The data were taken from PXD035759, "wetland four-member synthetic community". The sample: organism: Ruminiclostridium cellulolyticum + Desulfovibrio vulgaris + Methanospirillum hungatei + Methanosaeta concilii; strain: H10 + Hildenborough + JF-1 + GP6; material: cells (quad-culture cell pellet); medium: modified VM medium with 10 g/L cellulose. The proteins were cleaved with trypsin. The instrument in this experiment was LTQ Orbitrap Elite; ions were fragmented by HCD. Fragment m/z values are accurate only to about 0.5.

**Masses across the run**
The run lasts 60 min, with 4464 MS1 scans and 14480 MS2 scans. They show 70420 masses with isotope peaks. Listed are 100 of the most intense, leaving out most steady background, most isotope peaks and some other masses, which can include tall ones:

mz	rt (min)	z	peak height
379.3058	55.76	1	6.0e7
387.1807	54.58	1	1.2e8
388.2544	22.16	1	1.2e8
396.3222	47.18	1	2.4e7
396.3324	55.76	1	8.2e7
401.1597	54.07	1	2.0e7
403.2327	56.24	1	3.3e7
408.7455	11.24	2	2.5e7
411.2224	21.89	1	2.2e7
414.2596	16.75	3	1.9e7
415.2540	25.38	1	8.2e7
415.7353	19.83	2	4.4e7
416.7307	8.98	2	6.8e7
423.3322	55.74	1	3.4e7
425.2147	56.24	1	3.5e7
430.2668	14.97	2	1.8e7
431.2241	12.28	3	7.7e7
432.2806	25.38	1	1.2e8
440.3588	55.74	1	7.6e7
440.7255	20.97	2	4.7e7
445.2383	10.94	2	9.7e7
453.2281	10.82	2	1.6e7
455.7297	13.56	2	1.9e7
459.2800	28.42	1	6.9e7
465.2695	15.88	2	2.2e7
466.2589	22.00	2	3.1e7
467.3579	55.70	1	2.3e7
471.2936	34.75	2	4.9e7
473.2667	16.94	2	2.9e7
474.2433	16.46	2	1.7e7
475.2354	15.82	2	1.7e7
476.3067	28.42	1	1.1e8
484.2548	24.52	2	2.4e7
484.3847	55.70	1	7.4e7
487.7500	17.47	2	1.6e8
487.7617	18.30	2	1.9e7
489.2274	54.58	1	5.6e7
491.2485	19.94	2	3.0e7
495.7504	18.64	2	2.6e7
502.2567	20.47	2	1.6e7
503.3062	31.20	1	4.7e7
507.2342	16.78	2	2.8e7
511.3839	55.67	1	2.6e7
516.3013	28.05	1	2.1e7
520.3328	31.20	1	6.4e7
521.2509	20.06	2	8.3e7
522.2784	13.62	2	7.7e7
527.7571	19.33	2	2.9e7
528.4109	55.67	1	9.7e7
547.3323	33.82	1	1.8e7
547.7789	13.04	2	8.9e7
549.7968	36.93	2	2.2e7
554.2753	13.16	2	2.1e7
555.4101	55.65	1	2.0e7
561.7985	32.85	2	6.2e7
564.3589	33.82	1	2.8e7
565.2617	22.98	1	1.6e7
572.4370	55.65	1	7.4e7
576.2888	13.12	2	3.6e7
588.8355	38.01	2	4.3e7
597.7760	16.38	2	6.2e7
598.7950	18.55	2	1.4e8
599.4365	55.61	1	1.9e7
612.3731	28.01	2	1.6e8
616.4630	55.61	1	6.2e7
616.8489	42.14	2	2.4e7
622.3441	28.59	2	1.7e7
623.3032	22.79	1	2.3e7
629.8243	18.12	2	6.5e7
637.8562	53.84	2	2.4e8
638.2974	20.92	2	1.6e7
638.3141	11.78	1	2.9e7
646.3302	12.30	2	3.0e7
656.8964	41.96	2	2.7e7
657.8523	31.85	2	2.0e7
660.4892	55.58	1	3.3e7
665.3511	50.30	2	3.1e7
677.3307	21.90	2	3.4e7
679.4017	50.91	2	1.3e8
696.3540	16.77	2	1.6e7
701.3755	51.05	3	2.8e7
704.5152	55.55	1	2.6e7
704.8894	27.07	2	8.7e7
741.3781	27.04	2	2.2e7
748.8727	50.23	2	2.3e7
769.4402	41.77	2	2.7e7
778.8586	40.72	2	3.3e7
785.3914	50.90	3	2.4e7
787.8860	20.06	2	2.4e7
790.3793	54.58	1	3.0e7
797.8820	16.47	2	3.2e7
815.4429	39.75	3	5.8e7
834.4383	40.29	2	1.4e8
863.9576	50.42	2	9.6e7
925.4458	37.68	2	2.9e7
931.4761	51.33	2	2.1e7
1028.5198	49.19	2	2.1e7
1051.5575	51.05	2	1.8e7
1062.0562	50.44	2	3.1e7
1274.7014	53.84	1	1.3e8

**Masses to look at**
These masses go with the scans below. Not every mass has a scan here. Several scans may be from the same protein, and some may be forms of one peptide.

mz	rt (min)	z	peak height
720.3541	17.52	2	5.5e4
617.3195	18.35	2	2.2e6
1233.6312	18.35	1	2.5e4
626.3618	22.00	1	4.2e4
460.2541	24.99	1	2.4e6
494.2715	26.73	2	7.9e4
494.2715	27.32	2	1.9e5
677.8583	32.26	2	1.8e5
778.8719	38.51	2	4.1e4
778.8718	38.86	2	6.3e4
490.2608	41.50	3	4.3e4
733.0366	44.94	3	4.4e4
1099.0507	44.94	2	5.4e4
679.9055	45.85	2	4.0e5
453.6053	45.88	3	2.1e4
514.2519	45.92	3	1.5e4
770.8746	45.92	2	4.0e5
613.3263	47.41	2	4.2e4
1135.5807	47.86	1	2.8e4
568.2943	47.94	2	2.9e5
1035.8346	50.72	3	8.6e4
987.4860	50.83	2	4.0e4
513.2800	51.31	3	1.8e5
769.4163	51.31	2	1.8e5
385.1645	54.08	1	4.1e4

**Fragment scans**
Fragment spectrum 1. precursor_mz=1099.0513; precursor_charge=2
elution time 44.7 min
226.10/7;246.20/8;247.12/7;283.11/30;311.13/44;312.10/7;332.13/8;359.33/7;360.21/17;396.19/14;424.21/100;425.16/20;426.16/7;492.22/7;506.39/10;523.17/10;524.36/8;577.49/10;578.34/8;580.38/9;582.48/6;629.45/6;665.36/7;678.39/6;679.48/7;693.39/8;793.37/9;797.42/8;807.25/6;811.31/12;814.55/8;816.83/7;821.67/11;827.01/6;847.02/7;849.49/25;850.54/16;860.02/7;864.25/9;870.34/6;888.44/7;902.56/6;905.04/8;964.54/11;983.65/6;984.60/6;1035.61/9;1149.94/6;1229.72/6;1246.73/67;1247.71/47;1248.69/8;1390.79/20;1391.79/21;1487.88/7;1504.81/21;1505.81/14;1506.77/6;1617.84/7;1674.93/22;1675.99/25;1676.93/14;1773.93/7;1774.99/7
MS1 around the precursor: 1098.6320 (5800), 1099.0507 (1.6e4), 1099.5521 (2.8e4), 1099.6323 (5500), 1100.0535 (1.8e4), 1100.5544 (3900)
Proposed peptides: {"M[+15.9949]YIVGLNGSPNADGNTAFLVK": "firm, 99%"}
From: NADPH-dependent FMN reductase (Ccel_0549, B8I6N9)
Marked peaks:
m/z 246.20: y(2)
m/z 359.33: y(3)
m/z 506.39: y(4)
m/z 577.49: y(5)
m/z 678.39: y(6)
m/z 849.49: y(8)
m/z 964.54: y(9)
m/z 1035.61: y(10)
m/z 1246.73: y(12)
m/z 1390.79: y(14)
m/z 1504.81: y(15)
m/z 1617.84: y(16)
m/z 1674.93: y(17)
m/z 1773.93: y(18)
m/z 311.13: b(2)
m/z 424.21: b(3)
m/z 523.17: b(4)
m/z 580.38: b(5)
m/z 693.39: b(6)
m/z 1229.72: y(12)-NH3
m/z 1487.88: y(15)-NH3
m/z 283.11: a(2)
m/z 396.19: a(3)
m/z 665.36: a(6)
m/z 425.16: b(3) isotope
m/z 850.54: y(8) isotope
m/z 1247.71: y(12) isotope
m/z 1391.79: y(14) isotope
m/z 1505.81: y(15) isotope
m/z 1675.99: y(17) isotope
m/z 1774.99: y(18) isotope

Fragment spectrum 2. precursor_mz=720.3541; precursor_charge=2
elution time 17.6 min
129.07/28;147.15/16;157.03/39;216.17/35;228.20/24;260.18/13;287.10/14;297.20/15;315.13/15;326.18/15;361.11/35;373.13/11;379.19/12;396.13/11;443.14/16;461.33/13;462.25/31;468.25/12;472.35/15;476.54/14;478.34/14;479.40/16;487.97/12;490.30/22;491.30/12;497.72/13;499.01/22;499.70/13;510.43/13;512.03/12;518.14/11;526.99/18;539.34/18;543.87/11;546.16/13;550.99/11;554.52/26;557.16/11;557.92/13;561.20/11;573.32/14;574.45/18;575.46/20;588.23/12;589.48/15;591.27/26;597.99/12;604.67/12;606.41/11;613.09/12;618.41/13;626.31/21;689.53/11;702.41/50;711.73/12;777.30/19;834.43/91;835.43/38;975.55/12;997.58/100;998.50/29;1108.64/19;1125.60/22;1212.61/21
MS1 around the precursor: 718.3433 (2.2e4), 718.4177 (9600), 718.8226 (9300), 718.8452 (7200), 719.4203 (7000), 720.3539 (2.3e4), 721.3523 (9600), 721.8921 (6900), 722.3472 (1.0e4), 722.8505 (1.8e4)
Proposed peptides: {"VGASQYGGEETTIK": "firm, 99%"}
From: NADPH-dependent FMN reductase (Ccel_0549, B8I6N9)
Marked peaks:
m/z 147.15: y(1)
m/z 260.18: y(2)
m/z 361.11: y(3)
m/z 462.25: y(4)
m/z 591.27: y(5)
m/z 777.30: y(7)
m/z 834.43: y(8)
m/z 997.58: y(9)
m/z 1125.60: y(10)
m/z 1212.61: y(11)
m/z 157.03: b(2)
m/z 228.20: b(3)
m/z 315.13: b(4)
m/z 443.14: b(5)
m/z 606.41: b(6)
m/z 573.32: y(5)-H2O
m/z 297.20: b(4)-H2O
m/z 588.23: b(6)-H2O
m/z 287.10: a(4)
m/z 129.07: a(2) or y(1)-H2O
m/z 702.41: b(8)-H2O or y(6)-H2O
m/z 835.43: y(8) isotope
m/z 998.50: y(9) isotope

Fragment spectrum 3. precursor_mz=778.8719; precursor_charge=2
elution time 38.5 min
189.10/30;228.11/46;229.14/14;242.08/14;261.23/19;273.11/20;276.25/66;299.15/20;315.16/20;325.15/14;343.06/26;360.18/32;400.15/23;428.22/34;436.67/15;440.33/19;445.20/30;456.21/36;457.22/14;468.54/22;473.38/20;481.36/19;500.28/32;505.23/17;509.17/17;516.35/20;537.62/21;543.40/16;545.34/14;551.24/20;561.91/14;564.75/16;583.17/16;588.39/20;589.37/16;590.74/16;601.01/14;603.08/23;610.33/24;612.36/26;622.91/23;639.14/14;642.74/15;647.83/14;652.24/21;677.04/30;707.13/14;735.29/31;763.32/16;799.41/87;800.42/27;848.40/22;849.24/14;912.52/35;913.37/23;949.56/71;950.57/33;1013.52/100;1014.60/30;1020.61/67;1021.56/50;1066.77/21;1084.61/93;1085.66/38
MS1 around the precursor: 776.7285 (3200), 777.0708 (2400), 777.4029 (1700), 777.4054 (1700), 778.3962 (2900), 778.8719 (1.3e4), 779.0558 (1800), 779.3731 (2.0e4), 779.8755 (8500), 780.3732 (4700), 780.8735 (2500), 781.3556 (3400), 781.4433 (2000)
Proposed peptides: {"STGNLATIFM[+15.9949]NDTR": "firm, 99%"}
From: Methyl-accepting chemotaxis sensory transducer (Ccel_0287, B8I594)
Marked peaks:
m/z 276.25: y(2)
m/z 505.23: y(4)
m/z 652.24: y(5)
m/z 799.41: y(6)
m/z 912.52: y(7)
m/z 1013.52: y(8)
m/z 1084.61: y(9)
m/z 735.29: y(13)++
m/z 189.10: b(2)
m/z 360.18: b(4)
m/z 473.38: b(5)
m/z 228.11: b(3)-H2O
m/z 516.35: a(6)
m/z 800.42: y(6) isotope
m/z 913.37: y(7) isotope
m/z 1014.60: y(8) isotope
m/z 1085.66: y(9) isotope

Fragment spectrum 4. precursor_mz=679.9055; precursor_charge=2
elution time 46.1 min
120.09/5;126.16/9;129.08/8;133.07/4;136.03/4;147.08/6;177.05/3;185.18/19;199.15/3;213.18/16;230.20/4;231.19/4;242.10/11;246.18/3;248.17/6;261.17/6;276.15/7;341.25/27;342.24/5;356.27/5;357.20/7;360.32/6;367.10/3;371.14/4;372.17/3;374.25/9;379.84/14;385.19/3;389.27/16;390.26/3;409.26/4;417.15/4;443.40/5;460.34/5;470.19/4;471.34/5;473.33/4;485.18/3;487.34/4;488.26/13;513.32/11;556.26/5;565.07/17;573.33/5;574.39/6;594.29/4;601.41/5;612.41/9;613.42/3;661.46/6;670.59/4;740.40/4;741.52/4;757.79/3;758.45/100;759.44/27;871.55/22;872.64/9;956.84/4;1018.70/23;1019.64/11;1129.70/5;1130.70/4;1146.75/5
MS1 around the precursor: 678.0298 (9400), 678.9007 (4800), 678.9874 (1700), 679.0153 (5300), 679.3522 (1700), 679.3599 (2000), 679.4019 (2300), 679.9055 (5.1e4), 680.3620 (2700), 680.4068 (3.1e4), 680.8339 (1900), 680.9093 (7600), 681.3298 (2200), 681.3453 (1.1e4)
Proposed peptides: {"VLQFLPSSIQVK": "firm, 99%"}
From: Transport permease protein (Ccel_0967, B8I969)
Marked peaks:
m/z 147.08: y(1)
m/z 246.18: y(2)
m/z 374.25: y(3)
m/z 487.34: y(4)
m/z 574.39: y(5)
m/z 661.46: y(6)
m/z 758.45: y(7)
m/z 379.84: y(7)++
m/z 871.55: y(8)
m/z 1018.70: y(9)
m/z 1146.75: y(10)
m/z 213.18: b(2)
m/z 341.25: b(3)
m/z 488.26: b(4)
m/z 601.41: b(5)
m/z 129.08: y(1)-H2O
m/z 356.27: y(3)-H2O
m/z 357.20: y(3)-NH3
m/z 740.40: y(7)-H2O
m/z 1129.70: y(10)-NH3
m/z 565.07: y(10)-H2O++
m/z 471.34: b(4)-NH3
m/z 185.18: a(2)
m/z 460.34: a(4)
m/z 573.33: a(5)
m/z 120.09: immonium F
m/z 759.44: y(7) isotope
m/z 872.64: y(8) isotope
m/z 1019.64: y(9) isotope
m/z 1130.70: y(10)-NH3 isotope

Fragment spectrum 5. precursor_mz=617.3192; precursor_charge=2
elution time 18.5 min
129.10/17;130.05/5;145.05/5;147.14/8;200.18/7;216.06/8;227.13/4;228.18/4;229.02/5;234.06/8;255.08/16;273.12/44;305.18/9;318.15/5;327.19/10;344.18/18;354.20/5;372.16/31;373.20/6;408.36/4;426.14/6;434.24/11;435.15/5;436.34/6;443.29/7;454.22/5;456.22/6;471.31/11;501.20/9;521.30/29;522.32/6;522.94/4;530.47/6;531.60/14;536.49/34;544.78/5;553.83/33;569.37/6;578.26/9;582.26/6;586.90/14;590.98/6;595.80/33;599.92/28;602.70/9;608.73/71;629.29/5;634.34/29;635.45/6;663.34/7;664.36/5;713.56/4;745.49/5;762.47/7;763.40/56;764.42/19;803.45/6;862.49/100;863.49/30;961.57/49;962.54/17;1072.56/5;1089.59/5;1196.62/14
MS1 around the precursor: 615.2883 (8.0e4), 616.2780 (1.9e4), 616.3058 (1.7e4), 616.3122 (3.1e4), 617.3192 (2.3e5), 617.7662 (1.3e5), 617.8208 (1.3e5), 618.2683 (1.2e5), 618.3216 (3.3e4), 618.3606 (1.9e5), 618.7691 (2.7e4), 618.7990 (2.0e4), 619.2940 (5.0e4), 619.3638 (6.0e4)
Proposed peptides: {"GSQVVELSEASK": "firm, 99%"}
From: Methyl-accepting chemotaxis sensory transducer (Ccel_0287, B8I594)
Marked peaks:
m/z 147.14: y(1)
m/z 234.06: y(2)
m/z 305.18: y(3)
m/z 434.24: y(4)
m/z 521.30: y(5)
m/z 634.34: y(6)
m/z 763.40: y(7)
m/z 862.49: y(8)
m/z 961.57: y(9)
m/z 1089.59: y(10)
m/z 145.05: b(2)
m/z 273.12: b(3)
m/z 372.16: b(4)
m/z 471.31: b(5)
m/z 129.10: y(1)-H2O
m/z 216.06: y(2)-H2O
m/z 745.49: y(7)-H2O
m/z 1072.56: y(10)-NH3
m/z 536.49: y(10)-H2O++
m/z 255.08: b(3)-H2O
m/z 354.20: b(4)-H2O
m/z 454.22: b(5)-NH3
m/z 582.26: b(6)-H2O
m/z 344.18: a(4)
m/z 443.29: a(5)
m/z 608.73: precursor-H2O++
m/z 373.20: b(4) isotope
m/z 522.32: y(5) isotope
m/z 635.45: y(6) isotope
m/z 764.42: y(7) isotope
m/z 863.49: y(8) isotope
m/z 962.54: y(9) isotope

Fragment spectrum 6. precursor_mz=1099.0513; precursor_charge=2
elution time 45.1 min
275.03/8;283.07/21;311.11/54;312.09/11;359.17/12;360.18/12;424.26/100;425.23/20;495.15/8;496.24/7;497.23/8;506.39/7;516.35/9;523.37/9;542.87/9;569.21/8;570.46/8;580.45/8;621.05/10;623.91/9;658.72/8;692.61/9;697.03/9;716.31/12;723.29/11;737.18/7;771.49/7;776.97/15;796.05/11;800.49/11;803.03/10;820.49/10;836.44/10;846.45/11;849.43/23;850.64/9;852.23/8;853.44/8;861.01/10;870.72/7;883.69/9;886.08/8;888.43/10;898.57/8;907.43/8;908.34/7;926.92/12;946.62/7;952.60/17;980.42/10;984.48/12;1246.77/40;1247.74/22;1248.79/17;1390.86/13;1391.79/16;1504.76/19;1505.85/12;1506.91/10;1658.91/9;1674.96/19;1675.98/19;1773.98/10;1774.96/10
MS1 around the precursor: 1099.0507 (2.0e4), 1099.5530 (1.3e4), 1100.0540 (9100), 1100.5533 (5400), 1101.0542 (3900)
Same precursor as scan 1 and at about the same time. Recurring here: scan 1's y(3), y(4), y(8), y(12), y(14), y(15), y(17) and y(18).
Proposed peptides: {"M[+15.9949]YIVGLNGSPNADGNTAFLVK": "firm, 99%"}
From: NADPH-dependent FMN reductase (Ccel_0549, B8I6N9)
Marked peaks:
m/z 359.17: y(3)
m/z 506.39: y(4)
m/z 849.43: y(8)
m/z 1246.77: y(12)
m/z 623.91: y(12)++
m/z 1390.86: y(14)
m/z 1504.76: y(15)
m/z 1674.96: y(17)
m/z 1773.98: y(18)
m/z 311.11: b(2)
m/z 424.26: b(3)
m/z 523.37: b(4)
m/z 580.45: b(5)
m/z 946.62: y(9)-H2O
m/z 846.45: b(8)-H2O
m/z 283.07: a(2)
m/z 836.44: a(8)
m/z 425.23: b(3) isotope
m/z 1247.74: y(12) isotope
m/z 1505.85: y(15) isotope
m/z 1675.98: y(17) isotope
m/z 1774.96: y(18) isotope

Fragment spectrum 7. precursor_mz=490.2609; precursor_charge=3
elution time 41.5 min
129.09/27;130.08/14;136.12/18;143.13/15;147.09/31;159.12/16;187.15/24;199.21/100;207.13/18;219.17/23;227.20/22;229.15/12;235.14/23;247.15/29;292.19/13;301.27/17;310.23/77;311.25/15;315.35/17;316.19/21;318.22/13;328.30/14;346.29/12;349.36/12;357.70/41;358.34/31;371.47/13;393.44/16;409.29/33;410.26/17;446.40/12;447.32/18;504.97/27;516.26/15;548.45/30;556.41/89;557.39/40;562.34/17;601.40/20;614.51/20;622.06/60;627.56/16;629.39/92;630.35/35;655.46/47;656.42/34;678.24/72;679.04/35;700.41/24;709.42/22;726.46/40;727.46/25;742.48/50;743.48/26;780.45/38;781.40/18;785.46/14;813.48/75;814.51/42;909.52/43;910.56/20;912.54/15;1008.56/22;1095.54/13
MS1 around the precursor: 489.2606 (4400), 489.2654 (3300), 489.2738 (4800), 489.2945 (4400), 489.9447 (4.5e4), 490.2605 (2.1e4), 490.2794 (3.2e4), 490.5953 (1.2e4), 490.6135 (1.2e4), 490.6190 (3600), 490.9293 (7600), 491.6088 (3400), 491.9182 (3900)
Proposed peptides: {"LIFSVEAFDGKDK": "firm, 99%"}
From: Fluoroacetyl-CoA-specific thioesterase-like domain-containing protein (Ccel_0086, B8I4C0)
Marked peaks:
m/z 147.09: y(1)
m/z 447.32: y(4)
m/z 562.34: y(5)
m/z 709.42: y(6)
m/z 780.45: y(7)
m/z 909.52: y(8)
m/z 1008.56: y(9)
m/z 504.97: y(9)++
m/z 1095.54: y(10)
m/z 548.45: y(10)++
m/z 622.06: y(11)++
m/z 678.24: y(12)++
m/z 227.20: b(2)
m/z 129.09: y(1)-H2O
m/z 199.21: a(2)
m/z 346.29: a(3) or y(6)-H2O++
m/z 781.40: y(7) isotope
m/z 910.56: y(8) isotope

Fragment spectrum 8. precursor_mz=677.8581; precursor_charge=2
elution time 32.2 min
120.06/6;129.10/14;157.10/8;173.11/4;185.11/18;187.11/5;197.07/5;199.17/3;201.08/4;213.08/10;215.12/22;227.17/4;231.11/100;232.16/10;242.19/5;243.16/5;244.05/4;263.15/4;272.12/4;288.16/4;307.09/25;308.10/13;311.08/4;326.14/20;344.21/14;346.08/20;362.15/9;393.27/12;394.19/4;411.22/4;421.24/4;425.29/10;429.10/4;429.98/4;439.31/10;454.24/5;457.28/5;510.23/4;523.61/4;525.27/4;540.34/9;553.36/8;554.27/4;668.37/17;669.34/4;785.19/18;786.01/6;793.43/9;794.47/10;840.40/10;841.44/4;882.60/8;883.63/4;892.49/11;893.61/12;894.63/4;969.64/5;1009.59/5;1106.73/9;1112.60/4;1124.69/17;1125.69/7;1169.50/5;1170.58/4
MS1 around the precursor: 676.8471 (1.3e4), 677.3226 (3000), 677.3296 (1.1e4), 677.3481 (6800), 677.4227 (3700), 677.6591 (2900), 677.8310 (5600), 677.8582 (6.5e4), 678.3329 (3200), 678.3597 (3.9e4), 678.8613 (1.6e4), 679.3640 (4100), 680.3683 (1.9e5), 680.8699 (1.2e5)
Proposed peptides: {"EITIKPEVVDPD": "good, 85%", "another sequence or form": "speculative, 15%"}
From: Nucleoid-associated protein Ccel_0243 (Ccel_0243, B8I550)
Marked peaks:
m/z 231.11: y(2)
m/z 346.08: y(3)
m/z 1112.60: y(10)
m/z 344.21: b(3)
m/z 457.28: b(4)
m/z 1009.59: b(9)
m/z 1124.69: b(10)
m/z 213.08: y(2)-H2O
m/z 326.14: b(3)-H2O
m/z 439.31: b(4)-H2O
m/z 793.43: b(7)-H2O
m/z 794.47: b(7)-NH3
m/z 892.49: b(8)-H2O
m/z 893.61: b(8)-NH3
m/z 1106.73: b(10)-H2O
m/z 215.12: a(2)
m/z 882.60: a(8)
m/z 894.63: b(8)-NH3 isotope
m/z 1125.69: b(10) isotope

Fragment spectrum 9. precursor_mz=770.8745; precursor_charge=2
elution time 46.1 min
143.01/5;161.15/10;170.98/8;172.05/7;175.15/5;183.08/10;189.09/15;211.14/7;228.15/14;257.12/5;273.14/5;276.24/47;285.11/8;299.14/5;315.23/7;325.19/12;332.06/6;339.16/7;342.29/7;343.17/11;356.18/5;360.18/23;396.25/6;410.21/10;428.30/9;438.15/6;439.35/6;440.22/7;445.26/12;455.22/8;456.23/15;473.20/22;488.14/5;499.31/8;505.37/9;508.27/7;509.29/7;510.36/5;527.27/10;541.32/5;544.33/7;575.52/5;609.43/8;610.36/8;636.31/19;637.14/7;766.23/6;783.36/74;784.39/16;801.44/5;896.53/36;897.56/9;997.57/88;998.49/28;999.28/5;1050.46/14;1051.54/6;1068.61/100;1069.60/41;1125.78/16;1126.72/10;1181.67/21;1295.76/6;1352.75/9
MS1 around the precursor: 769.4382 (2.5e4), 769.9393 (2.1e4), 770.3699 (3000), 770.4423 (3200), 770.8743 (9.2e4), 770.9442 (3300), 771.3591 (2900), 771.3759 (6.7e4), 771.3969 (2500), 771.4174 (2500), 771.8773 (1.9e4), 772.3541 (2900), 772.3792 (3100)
Relative to scan 3, this peptide measures about 15.99 Da lighter. Shared peaks include that scan's b(2), b(4), b(5), y(2) and y(4). Moved by the same mass: scan 3's y(5) to 636.31, y(6) to 783.36, y(7) to 896.53, y(8) to 997.57, y(9) to 1068.61.
Proposed peptides: {"STGNLATIFMNDTR": "firm, 99%"}
From: Methyl-accepting chemotaxis sensory transducer (Ccel_0287, B8I594)
Marked peaks:
m/z 175.15: y(1)
m/z 276.24: y(2)
m/z 505.37: y(4)
m/z 636.31: y(5)
m/z 783.36: y(6)
m/z 896.53: y(7)
m/z 997.57: y(8)
m/z 499.31: y(8)++
m/z 1068.61: y(9)
m/z 1181.67: y(10)
m/z 1295.76: y(11)
m/z 1352.75: y(12)
m/z 189.09: b(2)
m/z 360.18: b(4)
m/z 473.20: b(5)
m/z 544.33: b(6)
m/z 1050.46: y(9)-H2O
m/z 170.98: b(2)-H2O
m/z 228.15: b(3)-H2O
m/z 342.29: b(4)-H2O
m/z 343.17: b(4)-NH3
m/z 455.22: b(5)-H2O
m/z 456.23: b(5)-NH3
m/z 527.27: b(6)-NH3
m/z 161.15: a(2)
m/z 445.26: a(5)
m/z 637.14: y(5) isotope
m/z 784.39: y(6) isotope
m/z 897.56: y(7) isotope
m/z 998.49: y(8) isotope
m/z 1069.60: y(9) isotope

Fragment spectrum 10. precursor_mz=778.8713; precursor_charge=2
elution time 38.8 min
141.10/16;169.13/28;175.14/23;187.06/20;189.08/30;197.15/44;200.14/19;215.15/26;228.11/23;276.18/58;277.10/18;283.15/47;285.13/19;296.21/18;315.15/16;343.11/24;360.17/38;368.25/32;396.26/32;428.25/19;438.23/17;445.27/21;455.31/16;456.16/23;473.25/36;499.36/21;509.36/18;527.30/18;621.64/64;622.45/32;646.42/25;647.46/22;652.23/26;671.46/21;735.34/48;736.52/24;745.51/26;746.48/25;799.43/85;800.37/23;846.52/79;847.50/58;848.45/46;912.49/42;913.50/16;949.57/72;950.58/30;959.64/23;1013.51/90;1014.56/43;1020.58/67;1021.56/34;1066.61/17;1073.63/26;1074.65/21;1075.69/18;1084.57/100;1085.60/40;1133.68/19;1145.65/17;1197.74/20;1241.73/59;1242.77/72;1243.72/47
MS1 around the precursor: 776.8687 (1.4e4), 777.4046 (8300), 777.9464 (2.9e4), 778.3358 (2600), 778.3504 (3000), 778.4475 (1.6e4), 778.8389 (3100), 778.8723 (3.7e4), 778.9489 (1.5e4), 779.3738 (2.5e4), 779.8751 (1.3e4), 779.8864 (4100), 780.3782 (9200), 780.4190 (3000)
Same precursor as scan 3 and at about the same time. Shared peaks include that scan's b(5), y(2), y(5), y(6), y(7), y(8), y(9) and y(13)++.
Proposed peptides: {"STGNLATIFM[+15.9949]NDTR": "firm, 99%"}
From: Methyl-accepting chemotaxis sensory transducer (Ccel_0287, B8I594)
Marked peaks:
m/z 175.14: y(1)
m/z 276.18: y(2)
m/z 652.23: y(5)
m/z 799.43: y(6)
m/z 912.49: y(7)
m/z 1013.51: y(8)
m/z 1084.57: y(9)
m/z 1197.74: y(10)
m/z 735.34: y(13)++
m/z 189.08: b(2)
m/z 360.17: b(4)
m/z 473.25: b(5)
m/z 1066.61: y(9)-H2O
m/z 228.11: b(3)-H2O
m/z 343.11: b(4)-NH3
m/z 455.31: b(5)-H2O
m/z 456.16: b(5)-NH3
m/z 527.30: b(6)-NH3
m/z 445.27: a(5)
m/z 800.37: y(6) isotope
m/z 913.50: y(7) isotope
m/z 1014.56: y(8) isotope
m/z 1085.60: y(9) isotope

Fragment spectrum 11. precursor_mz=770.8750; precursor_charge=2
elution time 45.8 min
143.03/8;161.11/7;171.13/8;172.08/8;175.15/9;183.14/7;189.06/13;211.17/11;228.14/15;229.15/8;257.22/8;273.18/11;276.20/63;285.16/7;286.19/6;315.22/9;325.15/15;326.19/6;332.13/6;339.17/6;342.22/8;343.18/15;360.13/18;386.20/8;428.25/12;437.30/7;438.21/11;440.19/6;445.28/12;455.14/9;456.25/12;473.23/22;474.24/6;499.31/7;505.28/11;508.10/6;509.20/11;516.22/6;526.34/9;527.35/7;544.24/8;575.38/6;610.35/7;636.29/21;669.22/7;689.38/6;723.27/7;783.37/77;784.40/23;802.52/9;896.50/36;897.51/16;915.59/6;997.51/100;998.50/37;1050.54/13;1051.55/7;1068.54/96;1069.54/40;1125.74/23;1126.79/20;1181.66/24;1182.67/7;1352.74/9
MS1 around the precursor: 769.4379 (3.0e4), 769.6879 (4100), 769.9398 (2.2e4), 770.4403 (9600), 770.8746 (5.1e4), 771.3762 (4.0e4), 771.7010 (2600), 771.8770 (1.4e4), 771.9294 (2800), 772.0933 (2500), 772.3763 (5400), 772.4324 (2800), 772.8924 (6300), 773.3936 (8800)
Same precursor as scan 9 and at about the same time. Shared peaks include that scan's y(5), y(6), y(7), y(8), y(8)++, y(9), y(10) and y(12).
Proposed peptides: {"STGNLATIFMNDTR": "firm, 99%"}
From: Methyl-accepting chemotaxis sensory transducer (Ccel_0287, B8I594)
Marked peaks:
m/z 175.15: y(1)
m/z 276.20: y(2)
m/z 505.28: y(4)
m/z 636.29: y(5)
m/z 783.37: y(6)
m/z 896.50: y(7)
m/z 997.51: y(8)
m/z 499.31: y(8)++
m/z 1068.54: y(9)
m/z 1181.66: y(10)
m/z 1352.74: y(12)
m/z 189.06: b(2)
m/z 360.13: b(4)
m/z 473.23: b(5)
m/z 544.24: b(6)
m/z 1050.54: y(9)-H2O
m/z 171.13: b(2)-H2O
m/z 228.14: b(3)-H2O
m/z 342.22: b(4)-H2O
m/z 343.18: b(4)-NH3
m/z 455.14: b(5)-H2O
m/z 456.25: b(5)-NH3
m/z 526.34: b(6)-H2O
m/z 161.11: a(2)
m/z 332.13: a(4)
m/z 445.28: a(5)
m/z 516.22: a(6)
m/z 474.24: b(5) isotope
m/z 784.40: y(6) isotope
m/z 897.51: y(7) isotope
m/z 998.50: y(8) isotope
m/z 1069.54: y(9) isotope
m/z 1182.67: y(10) isotope

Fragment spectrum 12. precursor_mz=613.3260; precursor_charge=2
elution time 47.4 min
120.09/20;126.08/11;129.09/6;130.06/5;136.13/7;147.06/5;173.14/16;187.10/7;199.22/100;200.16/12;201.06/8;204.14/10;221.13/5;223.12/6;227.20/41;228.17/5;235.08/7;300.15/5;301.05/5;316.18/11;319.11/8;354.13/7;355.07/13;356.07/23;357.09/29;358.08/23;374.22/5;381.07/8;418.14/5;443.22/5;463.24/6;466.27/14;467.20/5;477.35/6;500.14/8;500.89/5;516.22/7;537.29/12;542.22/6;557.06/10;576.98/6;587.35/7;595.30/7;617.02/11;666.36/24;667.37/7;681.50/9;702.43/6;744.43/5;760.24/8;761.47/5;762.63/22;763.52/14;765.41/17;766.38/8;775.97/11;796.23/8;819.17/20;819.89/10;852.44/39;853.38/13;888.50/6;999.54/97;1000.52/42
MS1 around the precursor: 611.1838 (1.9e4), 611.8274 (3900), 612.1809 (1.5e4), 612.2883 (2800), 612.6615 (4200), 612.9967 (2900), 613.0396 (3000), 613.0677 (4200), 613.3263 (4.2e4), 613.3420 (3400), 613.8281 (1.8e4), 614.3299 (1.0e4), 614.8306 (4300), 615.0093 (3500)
Against scan 7, this peptide measures about 243.12 Da lighter. The peaks in common include that scan's b(2) and y(1). Shifted by that mass: that scan's y(4) to 204.14 (y(2) here), y(5) to 319.11 (y(3) here), y(6) to 466.27 (y(4) here), y(7) to 537.29 (y(5) here), y(8) to 666.36 (y(6) here).
Proposed peptides: {"LIFSVEAFDGK": "firm, 99%"}
From: Fluoroacetyl-CoA-specific thioesterase-like domain-containing protein (Ccel_0086, B8I4C0)
Marked peaks:
m/z 147.06: y(1)
m/z 204.14: y(2)
m/z 319.11: y(3)
m/z 466.27: y(4)
m/z 537.29: y(5)
m/z 666.36: y(6)
m/z 765.41: y(7)
m/z 852.44: y(8)
m/z 999.54: y(9)
m/z 557.06: y(10)++
m/z 227.20: b(2)
m/z 129.09: y(1)-H2O
m/z 187.10: y(2)-NH3
m/z 443.22: b(4)-H2O
m/z 199.22: a(2)
m/z 120.09: immonium F
m/z 467.20: y(4) isotope
m/z 667.37: y(6) isotope
m/z 766.38: y(7) isotope
m/z 853.38: y(8) isotope
m/z 1000.52: y(9) isotope

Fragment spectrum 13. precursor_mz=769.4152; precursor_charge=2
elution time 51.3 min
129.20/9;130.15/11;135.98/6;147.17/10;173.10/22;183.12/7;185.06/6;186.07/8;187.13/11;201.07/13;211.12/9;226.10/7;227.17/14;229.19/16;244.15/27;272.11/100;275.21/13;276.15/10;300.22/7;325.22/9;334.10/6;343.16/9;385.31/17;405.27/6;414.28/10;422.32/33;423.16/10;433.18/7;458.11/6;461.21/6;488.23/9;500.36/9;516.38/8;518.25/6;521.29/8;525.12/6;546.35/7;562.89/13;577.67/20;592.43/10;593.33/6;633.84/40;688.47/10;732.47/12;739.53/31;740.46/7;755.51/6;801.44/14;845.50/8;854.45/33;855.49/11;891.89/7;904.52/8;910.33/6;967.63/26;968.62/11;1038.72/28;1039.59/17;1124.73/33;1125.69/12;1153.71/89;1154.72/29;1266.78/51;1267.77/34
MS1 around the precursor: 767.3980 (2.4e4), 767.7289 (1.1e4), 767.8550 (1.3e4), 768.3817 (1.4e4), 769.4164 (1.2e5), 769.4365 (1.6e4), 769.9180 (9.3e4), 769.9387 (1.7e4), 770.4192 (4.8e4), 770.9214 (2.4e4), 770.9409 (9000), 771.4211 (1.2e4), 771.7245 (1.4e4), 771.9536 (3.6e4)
Proposed peptides: {"DGVIDALDFAVFKK": "firm, 99%"}
From: cellulase (Ccel_1232, B8I0L3)
Marked peaks:
m/z 147.17: y(1)
m/z 275.21: y(2)
m/z 422.32: y(3)
m/z 521.29: y(4)
m/z 592.43: y(5)
m/z 739.53: y(6)
m/z 854.45: y(7)
m/z 967.63: y(8)
m/z 1038.72: y(9)
m/z 1153.71: y(10)
m/z 577.67: y(10)++
m/z 1266.78: y(11)
m/z 633.84: y(11)++
m/z 173.10: b(2)
m/z 272.11: b(3)
m/z 385.31: b(4)
m/z 500.36: b(5)
m/z 129.20: y(1)-H2O
m/z 130.15: y(1)-NH3
m/z 405.27: y(3)-NH3
m/z 244.15: a(3)
m/z 423.16: y(3) isotope
m/z 740.46: y(6) isotope
m/z 855.49: y(7) isotope
m/z 968.62: y(8) isotope
m/z 1039.59: y(9) isotope
m/z 1154.72: y(10) isotope
m/z 1267.77: y(11) isotope

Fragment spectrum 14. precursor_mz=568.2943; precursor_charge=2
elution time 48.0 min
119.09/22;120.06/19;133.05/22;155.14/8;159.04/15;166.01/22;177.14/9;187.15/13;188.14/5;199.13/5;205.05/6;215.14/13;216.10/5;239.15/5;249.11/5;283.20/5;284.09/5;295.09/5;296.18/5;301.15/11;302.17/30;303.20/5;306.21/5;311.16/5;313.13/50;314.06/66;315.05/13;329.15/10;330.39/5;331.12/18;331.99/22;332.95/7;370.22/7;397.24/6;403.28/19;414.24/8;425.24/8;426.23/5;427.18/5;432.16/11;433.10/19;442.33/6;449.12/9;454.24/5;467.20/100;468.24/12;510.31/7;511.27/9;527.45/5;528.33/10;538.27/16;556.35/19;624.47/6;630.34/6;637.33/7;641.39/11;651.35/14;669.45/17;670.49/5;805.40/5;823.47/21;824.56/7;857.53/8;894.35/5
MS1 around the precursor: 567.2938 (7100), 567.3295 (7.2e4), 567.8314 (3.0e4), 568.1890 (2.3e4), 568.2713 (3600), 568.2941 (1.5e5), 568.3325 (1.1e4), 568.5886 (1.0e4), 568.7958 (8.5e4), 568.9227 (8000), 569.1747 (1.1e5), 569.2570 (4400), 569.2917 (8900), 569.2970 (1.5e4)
Proposed peptides: {"ITGGLGGLPGM[+15.9949]F": "firm, 99%"}
From: Nucleoid-associated protein Ccel_0243 (Ccel_0243, B8I550)
Marked peaks:
m/z 166.01: y(1)
m/z 313.13: y(2)
m/z 370.22: y(3)
m/z 467.20: y(4)
m/z 637.33: y(6)
m/z 215.14: b(2)
m/z 329.15: b(4)
m/z 442.33: b(5)
m/z 556.35: b(7)
m/z 669.45: b(8)
m/z 823.47: b(10)
m/z 295.09: y(2)-H2O
m/z 449.12: y(4)-H2O
m/z 311.16: b(4)-H2O
m/z 425.24: b(5)-NH3
m/z 538.27: b(7)-H2O
m/z 651.35: b(8)-H2O
m/z 805.40: b(10)-H2O
m/z 187.15: a(2)
m/z 301.15: a(4)
m/z 414.24: a(5)
m/z 528.33: a(7)
m/z 641.39: a(8)
m/z 120.06: immonium F
m/z 468.24: y(4) isotope
m/z 670.49: b(8) isotope
m/z 824.56: b(10) isotope

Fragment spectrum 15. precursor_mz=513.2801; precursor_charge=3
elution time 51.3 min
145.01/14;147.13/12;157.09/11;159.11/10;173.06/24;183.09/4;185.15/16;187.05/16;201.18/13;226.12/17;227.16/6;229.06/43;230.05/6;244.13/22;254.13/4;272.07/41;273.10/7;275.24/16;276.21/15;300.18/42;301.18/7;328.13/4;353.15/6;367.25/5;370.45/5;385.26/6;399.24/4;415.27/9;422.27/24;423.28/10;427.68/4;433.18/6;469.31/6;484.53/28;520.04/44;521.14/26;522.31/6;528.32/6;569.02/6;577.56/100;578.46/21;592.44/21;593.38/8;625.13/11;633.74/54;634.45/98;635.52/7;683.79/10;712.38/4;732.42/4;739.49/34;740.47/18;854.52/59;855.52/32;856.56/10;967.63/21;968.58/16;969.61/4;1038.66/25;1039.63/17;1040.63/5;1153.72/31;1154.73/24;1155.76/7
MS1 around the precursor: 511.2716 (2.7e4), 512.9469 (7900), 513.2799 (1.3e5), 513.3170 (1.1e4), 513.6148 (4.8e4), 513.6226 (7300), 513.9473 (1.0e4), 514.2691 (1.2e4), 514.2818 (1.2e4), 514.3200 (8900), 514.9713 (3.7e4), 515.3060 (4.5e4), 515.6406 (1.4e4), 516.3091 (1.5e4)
Same neutral mass as scan 13, at another charge and at about the same time. Recurring here: that scan's y(5), y(6), y(7), y(8), y(9), y(10), y(10)++ and y(11)++.
Proposed peptides: {"DGVIDALDFAVFKK": "firm, 99%"}
From: cellulase (Ccel_1232, B8I0L3)
Marked peaks:
m/z 147.13: y(1)
m/z 275.24: y(2)
m/z 422.27: y(3)
m/z 592.44: y(5)
m/z 739.49: y(6)
m/z 370.45: y(6)++
m/z 854.52: y(7)
m/z 427.68: y(7)++
m/z 967.63: y(8)
m/z 484.53: y(8)++
m/z 1038.66: y(9)
m/z 520.04: y(9)++
m/z 1153.72: y(10)
m/z 577.56: y(10)++
m/z 633.74: y(11)++
m/z 683.79: y(12)++
m/z 173.06: b(2)
m/z 272.07: b(3)
m/z 385.26: b(4)
m/z 625.13: y(11)-H2O++
m/z 254.13: b(3)-H2O
m/z 367.25: b(4)-H2O
m/z 145.01: a(2)
m/z 244.13: a(3)
m/z 593.38: y(5) isotope
m/z 740.47: y(6) isotope
m/z 855.52: y(7) isotope
m/z 968.58: y(8) isotope
m/z 1039.63: y(9) isotope
m/z 1154.73: y(10) isotope

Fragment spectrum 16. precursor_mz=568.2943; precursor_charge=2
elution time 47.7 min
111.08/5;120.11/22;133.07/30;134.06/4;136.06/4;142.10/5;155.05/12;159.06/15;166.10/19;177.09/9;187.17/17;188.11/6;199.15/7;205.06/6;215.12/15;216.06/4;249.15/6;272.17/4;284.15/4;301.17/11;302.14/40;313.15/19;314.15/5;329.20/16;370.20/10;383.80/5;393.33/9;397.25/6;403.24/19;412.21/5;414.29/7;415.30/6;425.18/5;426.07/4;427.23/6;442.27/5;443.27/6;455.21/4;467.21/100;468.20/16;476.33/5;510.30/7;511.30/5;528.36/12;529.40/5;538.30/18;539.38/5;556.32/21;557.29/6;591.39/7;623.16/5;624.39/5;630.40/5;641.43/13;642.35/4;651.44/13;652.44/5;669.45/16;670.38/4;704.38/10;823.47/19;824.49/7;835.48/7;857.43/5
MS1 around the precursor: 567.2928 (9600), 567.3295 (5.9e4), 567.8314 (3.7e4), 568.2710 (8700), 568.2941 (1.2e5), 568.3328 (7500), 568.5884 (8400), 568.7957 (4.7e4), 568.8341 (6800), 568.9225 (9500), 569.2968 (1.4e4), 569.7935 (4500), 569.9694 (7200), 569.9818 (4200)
Same precursor as scan 14 and at about the same time. Recurring here: that scan's b(5), b(7), b(8), b(10), y(1), y(2), y(3) and y(4).
Proposed peptides: {"ITGGLGGLPGM[+15.9949]F": "firm, 99%"}
From: Nucleoid-associated protein Ccel_0243 (Ccel_0243, B8I550)
Marked peaks:
m/z 166.10: y(1)
m/z 313.15: y(2)
m/z 370.20: y(3)
m/z 467.21: y(4)
m/z 215.12: b(2)
m/z 272.17: b(3)
m/z 329.20: b(4)
m/z 442.27: b(5)
m/z 556.32: b(7)
m/z 669.45: b(8)
m/z 823.47: b(10)
m/z 538.30: b(7)-H2O
m/z 651.44: b(8)-H2O
m/z 187.17: a(2)
m/z 301.17: a(4)
m/z 414.29: a(5)
m/z 528.36: a(7)
m/z 641.43: a(8)
m/z 120.11: immonium F
m/z 468.20: y(4) isotope
m/z 539.38: b(7)-H2O isotope
m/z 557.29: b(7) isotope
m/z 652.44: b(8)-H2O isotope
m/z 670.38: b(8) isotope
m/z 824.49: b(10) isotope

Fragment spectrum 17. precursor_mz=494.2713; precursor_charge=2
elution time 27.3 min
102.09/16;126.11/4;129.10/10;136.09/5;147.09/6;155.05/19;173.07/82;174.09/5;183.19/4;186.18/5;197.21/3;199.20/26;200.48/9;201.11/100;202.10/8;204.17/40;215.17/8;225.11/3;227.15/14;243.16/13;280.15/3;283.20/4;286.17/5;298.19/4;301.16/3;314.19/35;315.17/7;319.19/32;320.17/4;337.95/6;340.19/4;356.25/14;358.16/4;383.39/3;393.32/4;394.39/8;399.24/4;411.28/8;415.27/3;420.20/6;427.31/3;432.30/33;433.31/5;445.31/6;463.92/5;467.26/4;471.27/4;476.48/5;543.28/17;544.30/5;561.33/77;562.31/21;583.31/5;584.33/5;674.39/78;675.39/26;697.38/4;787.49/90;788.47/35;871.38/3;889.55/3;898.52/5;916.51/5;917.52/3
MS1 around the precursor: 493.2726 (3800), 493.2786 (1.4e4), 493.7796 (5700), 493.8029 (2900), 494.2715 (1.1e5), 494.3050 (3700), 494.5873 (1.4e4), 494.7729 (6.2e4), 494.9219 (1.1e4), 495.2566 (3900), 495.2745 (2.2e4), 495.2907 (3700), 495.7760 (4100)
Proposed peptides: {"AELIEIDGK": "firm, 99%"}
From: Fluoroacetyl-CoA-specific thioesterase-like domain-containing protein (Ccel_0086, B8I4C0)
Marked peaks:
m/z 147.09: y(1)
m/z 204.17: y(2)
m/z 319.19: y(3)
m/z 432.30: y(4)
m/z 561.33: y(5)
m/z 674.39: y(6)
m/z 787.49: y(7)
m/z 394.39: y(7)++
m/z 916.51: y(8)
m/z 201.11: b(2)
m/z 314.19: b(3)
m/z 427.31: b(4)
m/z 129.10: y(1)-H2O
m/z 186.18: y(2)-H2O
m/z 301.16: y(3)-H2O
m/z 415.27: y(4)-NH3
m/z 543.28: y(5)-H2O
m/z 898.52: y(8)-H2O
m/z 183.19: b(2)-H2O
m/z 173.07: a(2)
m/z 286.17: a(3)
m/z 399.24: a(4)
m/z 433.31: y(4) isotope
m/z 562.31: y(5) isotope
m/z 675.39: y(6) isotope
m/z 788.47: y(7) isotope
m/z 917.52: y(8) isotope

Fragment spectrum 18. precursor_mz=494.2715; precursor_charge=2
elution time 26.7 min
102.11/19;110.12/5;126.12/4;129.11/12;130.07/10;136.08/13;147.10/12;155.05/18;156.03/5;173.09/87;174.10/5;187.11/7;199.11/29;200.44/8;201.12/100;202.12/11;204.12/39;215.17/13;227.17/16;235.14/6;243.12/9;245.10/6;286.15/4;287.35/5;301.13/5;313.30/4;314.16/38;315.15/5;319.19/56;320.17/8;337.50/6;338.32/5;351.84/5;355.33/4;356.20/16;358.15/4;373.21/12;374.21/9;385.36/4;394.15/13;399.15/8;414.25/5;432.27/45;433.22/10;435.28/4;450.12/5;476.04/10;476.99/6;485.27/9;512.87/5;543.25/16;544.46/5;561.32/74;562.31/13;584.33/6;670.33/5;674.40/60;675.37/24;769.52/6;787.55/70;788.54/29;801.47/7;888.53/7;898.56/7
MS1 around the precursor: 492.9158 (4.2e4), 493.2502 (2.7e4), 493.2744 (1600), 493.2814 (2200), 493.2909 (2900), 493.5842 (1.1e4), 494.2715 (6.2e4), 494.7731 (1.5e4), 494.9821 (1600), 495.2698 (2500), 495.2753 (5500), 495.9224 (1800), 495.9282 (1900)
The same precursor as scan 17. The peaks in common include scan 17's b(3), y(1), y(2), y(3), y(4), y(5), y(6) and y(7).
Proposed peptides: {"AELIEIDGK": "firm, 99%"}
From: Fluoroacetyl-CoA-specific thioesterase-like domain-containing protein (Ccel_0086, B8I4C0)
Marked peaks:
m/z 147.10: y(1)
m/z 204.12: y(2)
m/z 319.19: y(3)
m/z 432.27: y(4)
m/z 561.32: y(5)
m/z 674.40: y(6)
m/z 787.55: y(7)
m/z 201.12: b(2)
m/z 314.16: b(3)
m/z 129.11: y(1)-H2O
m/z 187.11: y(2)-NH3
m/z 301.13: y(3)-H2O
m/z 414.25: y(4)-H2O
m/z 543.25: y(5)-H2O
m/z 769.52: y(7)-H2O
m/z 898.56: y(8)-H2O
m/z 173.09: a(2)
m/z 286.15: a(3)
m/z 485.27: precursor-H2O++
m/z 433.22: y(4) isotope
m/z 562.31: y(5) isotope
m/z 675.37: y(6) isotope
m/z 788.54: y(7) isotope

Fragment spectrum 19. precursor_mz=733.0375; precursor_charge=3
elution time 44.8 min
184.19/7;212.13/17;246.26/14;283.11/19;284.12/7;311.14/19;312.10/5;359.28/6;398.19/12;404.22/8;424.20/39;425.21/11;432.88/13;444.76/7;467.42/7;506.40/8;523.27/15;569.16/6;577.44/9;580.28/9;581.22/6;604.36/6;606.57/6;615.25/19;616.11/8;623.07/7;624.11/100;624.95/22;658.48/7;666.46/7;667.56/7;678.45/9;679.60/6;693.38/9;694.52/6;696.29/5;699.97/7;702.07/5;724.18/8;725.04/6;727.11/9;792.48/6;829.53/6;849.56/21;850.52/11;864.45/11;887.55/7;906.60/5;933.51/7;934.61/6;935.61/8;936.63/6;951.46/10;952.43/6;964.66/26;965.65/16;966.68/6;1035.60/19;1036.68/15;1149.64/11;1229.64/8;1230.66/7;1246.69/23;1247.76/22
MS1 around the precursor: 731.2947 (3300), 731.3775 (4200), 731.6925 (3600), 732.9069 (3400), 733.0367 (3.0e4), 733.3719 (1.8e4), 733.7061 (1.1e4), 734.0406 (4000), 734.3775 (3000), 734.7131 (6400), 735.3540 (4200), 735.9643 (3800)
The same neutral mass as scan 1, at another charge and at about the same time. Recurring here: that scan's y(3), y(4), y(5), y(6), y(8), y(9), y(10) and y(12).
Proposed peptides: {"M[+15.9949]YIVGLNGSPNADGNTAFLVK": "firm, 99%"}
From: NADPH-dependent FMN reductase (Ccel_0549, B8I6N9)
Marked peaks:
m/z 246.26: y(2)
m/z 359.28: y(3)
m/z 506.40: y(4)
m/z 577.44: y(5)
m/z 678.45: y(6)
m/z 792.48: y(7)
m/z 849.56: y(8)
m/z 964.66: y(9)
m/z 1035.60: y(10)
m/z 1149.64: y(11)
m/z 1246.69: y(12)
m/z 624.11: y(12)++
m/z 887.55: y(18)++
m/z 311.14: b(2)
m/z 424.20: b(3)
m/z 523.27: b(4)
m/z 580.28: b(5)
m/z 693.38: b(6)
m/z 864.45: b(8)
m/z 432.88: b(8)++
m/z 951.46: b(9)
m/z 1229.64: y(12)-NH3
m/z 658.48: y(13)-H2O++
m/z 933.51: b(9)-H2O
m/z 283.11: a(2)
m/z 727.11: precursor-H2O+++
m/z 425.21: b(3) isotope
m/z 850.52: y(8) isotope
m/z 952.43: b(9) isotope
m/z 965.65: y(9) isotope
m/z 1036.68: y(10) isotope
m/z 1230.66: y(12)-NH3 isotope
m/z 1247.76: y(12) isotope

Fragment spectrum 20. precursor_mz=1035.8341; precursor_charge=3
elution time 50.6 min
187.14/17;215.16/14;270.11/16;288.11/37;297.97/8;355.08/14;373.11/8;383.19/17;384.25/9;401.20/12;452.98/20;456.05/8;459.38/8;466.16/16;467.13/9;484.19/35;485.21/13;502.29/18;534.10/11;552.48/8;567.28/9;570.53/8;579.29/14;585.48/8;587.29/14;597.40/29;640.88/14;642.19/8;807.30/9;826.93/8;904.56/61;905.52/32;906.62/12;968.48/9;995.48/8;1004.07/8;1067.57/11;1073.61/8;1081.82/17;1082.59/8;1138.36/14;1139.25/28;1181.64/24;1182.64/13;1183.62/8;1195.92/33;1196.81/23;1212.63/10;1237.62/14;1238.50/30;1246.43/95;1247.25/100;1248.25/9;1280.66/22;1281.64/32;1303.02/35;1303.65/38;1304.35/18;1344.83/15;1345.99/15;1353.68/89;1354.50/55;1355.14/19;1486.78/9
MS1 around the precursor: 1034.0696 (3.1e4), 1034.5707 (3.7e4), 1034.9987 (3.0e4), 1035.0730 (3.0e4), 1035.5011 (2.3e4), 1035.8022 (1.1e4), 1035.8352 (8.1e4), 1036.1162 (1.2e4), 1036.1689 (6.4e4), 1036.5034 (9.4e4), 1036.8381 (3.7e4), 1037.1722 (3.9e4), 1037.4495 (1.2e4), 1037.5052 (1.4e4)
Proposed peptides: unknown

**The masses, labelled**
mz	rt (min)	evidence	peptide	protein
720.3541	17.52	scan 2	VGASQYGGEETTIK	NADPH-dependent FMN reductase (B8I6N9)
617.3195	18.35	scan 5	GSQVVELSEASK	Methyl-accepting chemotaxis sensory transducer (B8I594)
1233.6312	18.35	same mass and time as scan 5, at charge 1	GSQVVELSEASK	Methyl-accepting chemotaxis sensory transducer (B8I594)
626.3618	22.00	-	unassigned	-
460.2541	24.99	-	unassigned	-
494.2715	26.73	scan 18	AELIEIDGK	Fluoroacetyl-CoA-specific thioesterase-like domain-containing protein (B8I4C0)
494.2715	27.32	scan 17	AELIEIDGK	Fluoroacetyl-CoA-specific thioesterase-like domain-containing protein (B8I4C0)
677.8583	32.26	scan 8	EITIKPEVVDPD	Ccel_0243
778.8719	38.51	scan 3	STGNLATIFM[+15.9949]NDTR	Methyl-accepting chemotaxis sensory transducer (B8I594)
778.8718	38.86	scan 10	STGNLATIFM[+15.9949]NDTR	Methyl-accepting chemotaxis sensory transducer (B8I594)
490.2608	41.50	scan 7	LIFSVEAFDGKDK	Fluoroacetyl-CoA-specific thioesterase-like domain-containing protein (B8I4C0)
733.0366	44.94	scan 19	M[+15.9949]YIVGLNGSPNADGNTAFLVK	NADPH-dependent FMN reductase (B8I6N9)
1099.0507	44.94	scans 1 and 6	M[+15.9949]YIVGLNGSPNADGNTAFLVK	NADPH-dependent FMN reductase (B8I6N9)
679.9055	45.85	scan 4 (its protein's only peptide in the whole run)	VLQFLPSSIQVK	Transport permease protein (B8I969) (rests on one peptide)
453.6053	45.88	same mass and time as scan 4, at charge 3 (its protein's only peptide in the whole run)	VLQFLPSSIQVK	Transport permease protein (B8I969) (rests on one peptide)
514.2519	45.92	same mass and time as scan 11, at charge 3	STGNLATIFMNDTR	Methyl-accepting chemotaxis sensory transducer (B8I594)
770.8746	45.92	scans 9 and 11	STGNLATIFMNDTR	Methyl-accepting chemotaxis sensory transducer (B8I594)
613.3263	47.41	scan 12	LIFSVEAFDGK	Fluoroacetyl-CoA-specific thioesterase-like domain-containing protein (B8I4C0)
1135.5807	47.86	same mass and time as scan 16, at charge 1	ITGGLGGLPGM[+15.9949]F	Ccel_0243
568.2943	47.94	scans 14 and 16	ITGGLGGLPGM[+15.9949]F	Ccel_0243
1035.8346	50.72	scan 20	unassigned	-
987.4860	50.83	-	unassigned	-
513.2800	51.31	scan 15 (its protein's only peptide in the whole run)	DGVIDALDFAVFKK	cellulase (B8I0L3) (rests on one peptide)
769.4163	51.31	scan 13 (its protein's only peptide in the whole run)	DGVIDALDFAVFKK	cellulase (B8I0L3) (rests on one peptide)
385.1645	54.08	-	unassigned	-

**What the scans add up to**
- Scans 1, 2, 6 and 19: 2 peptides of NADPH-dependent FMN reductase (Ccel_0549, B8I6N9). These scans cover residues 1-21 and 122-135 of its 199 residues.
- Scans 3, 5, 9, 10 and 11: 2 peptides of Methyl-accepting chemotaxis sensory transducer (Ccel_0287, B8I594). These scans cover residues 88-101 and 538-549 of its 564 residues.
- Scans 7, 12, 17 and 18: 3 peptides of Fluoroacetyl-CoA-specific thioesterase-like domain-containing protein (Ccel_0086, B8I4C0). These scans cover residues 82-90 and 92-104 of its 130 residues.
- Scans 8, 14 and 16: 2 peptides of Nucleoid-associated protein Ccel_0243 (Ccel_0243, B8I550). These scans cover residues 62-73 and 104-115 of its 115 residues.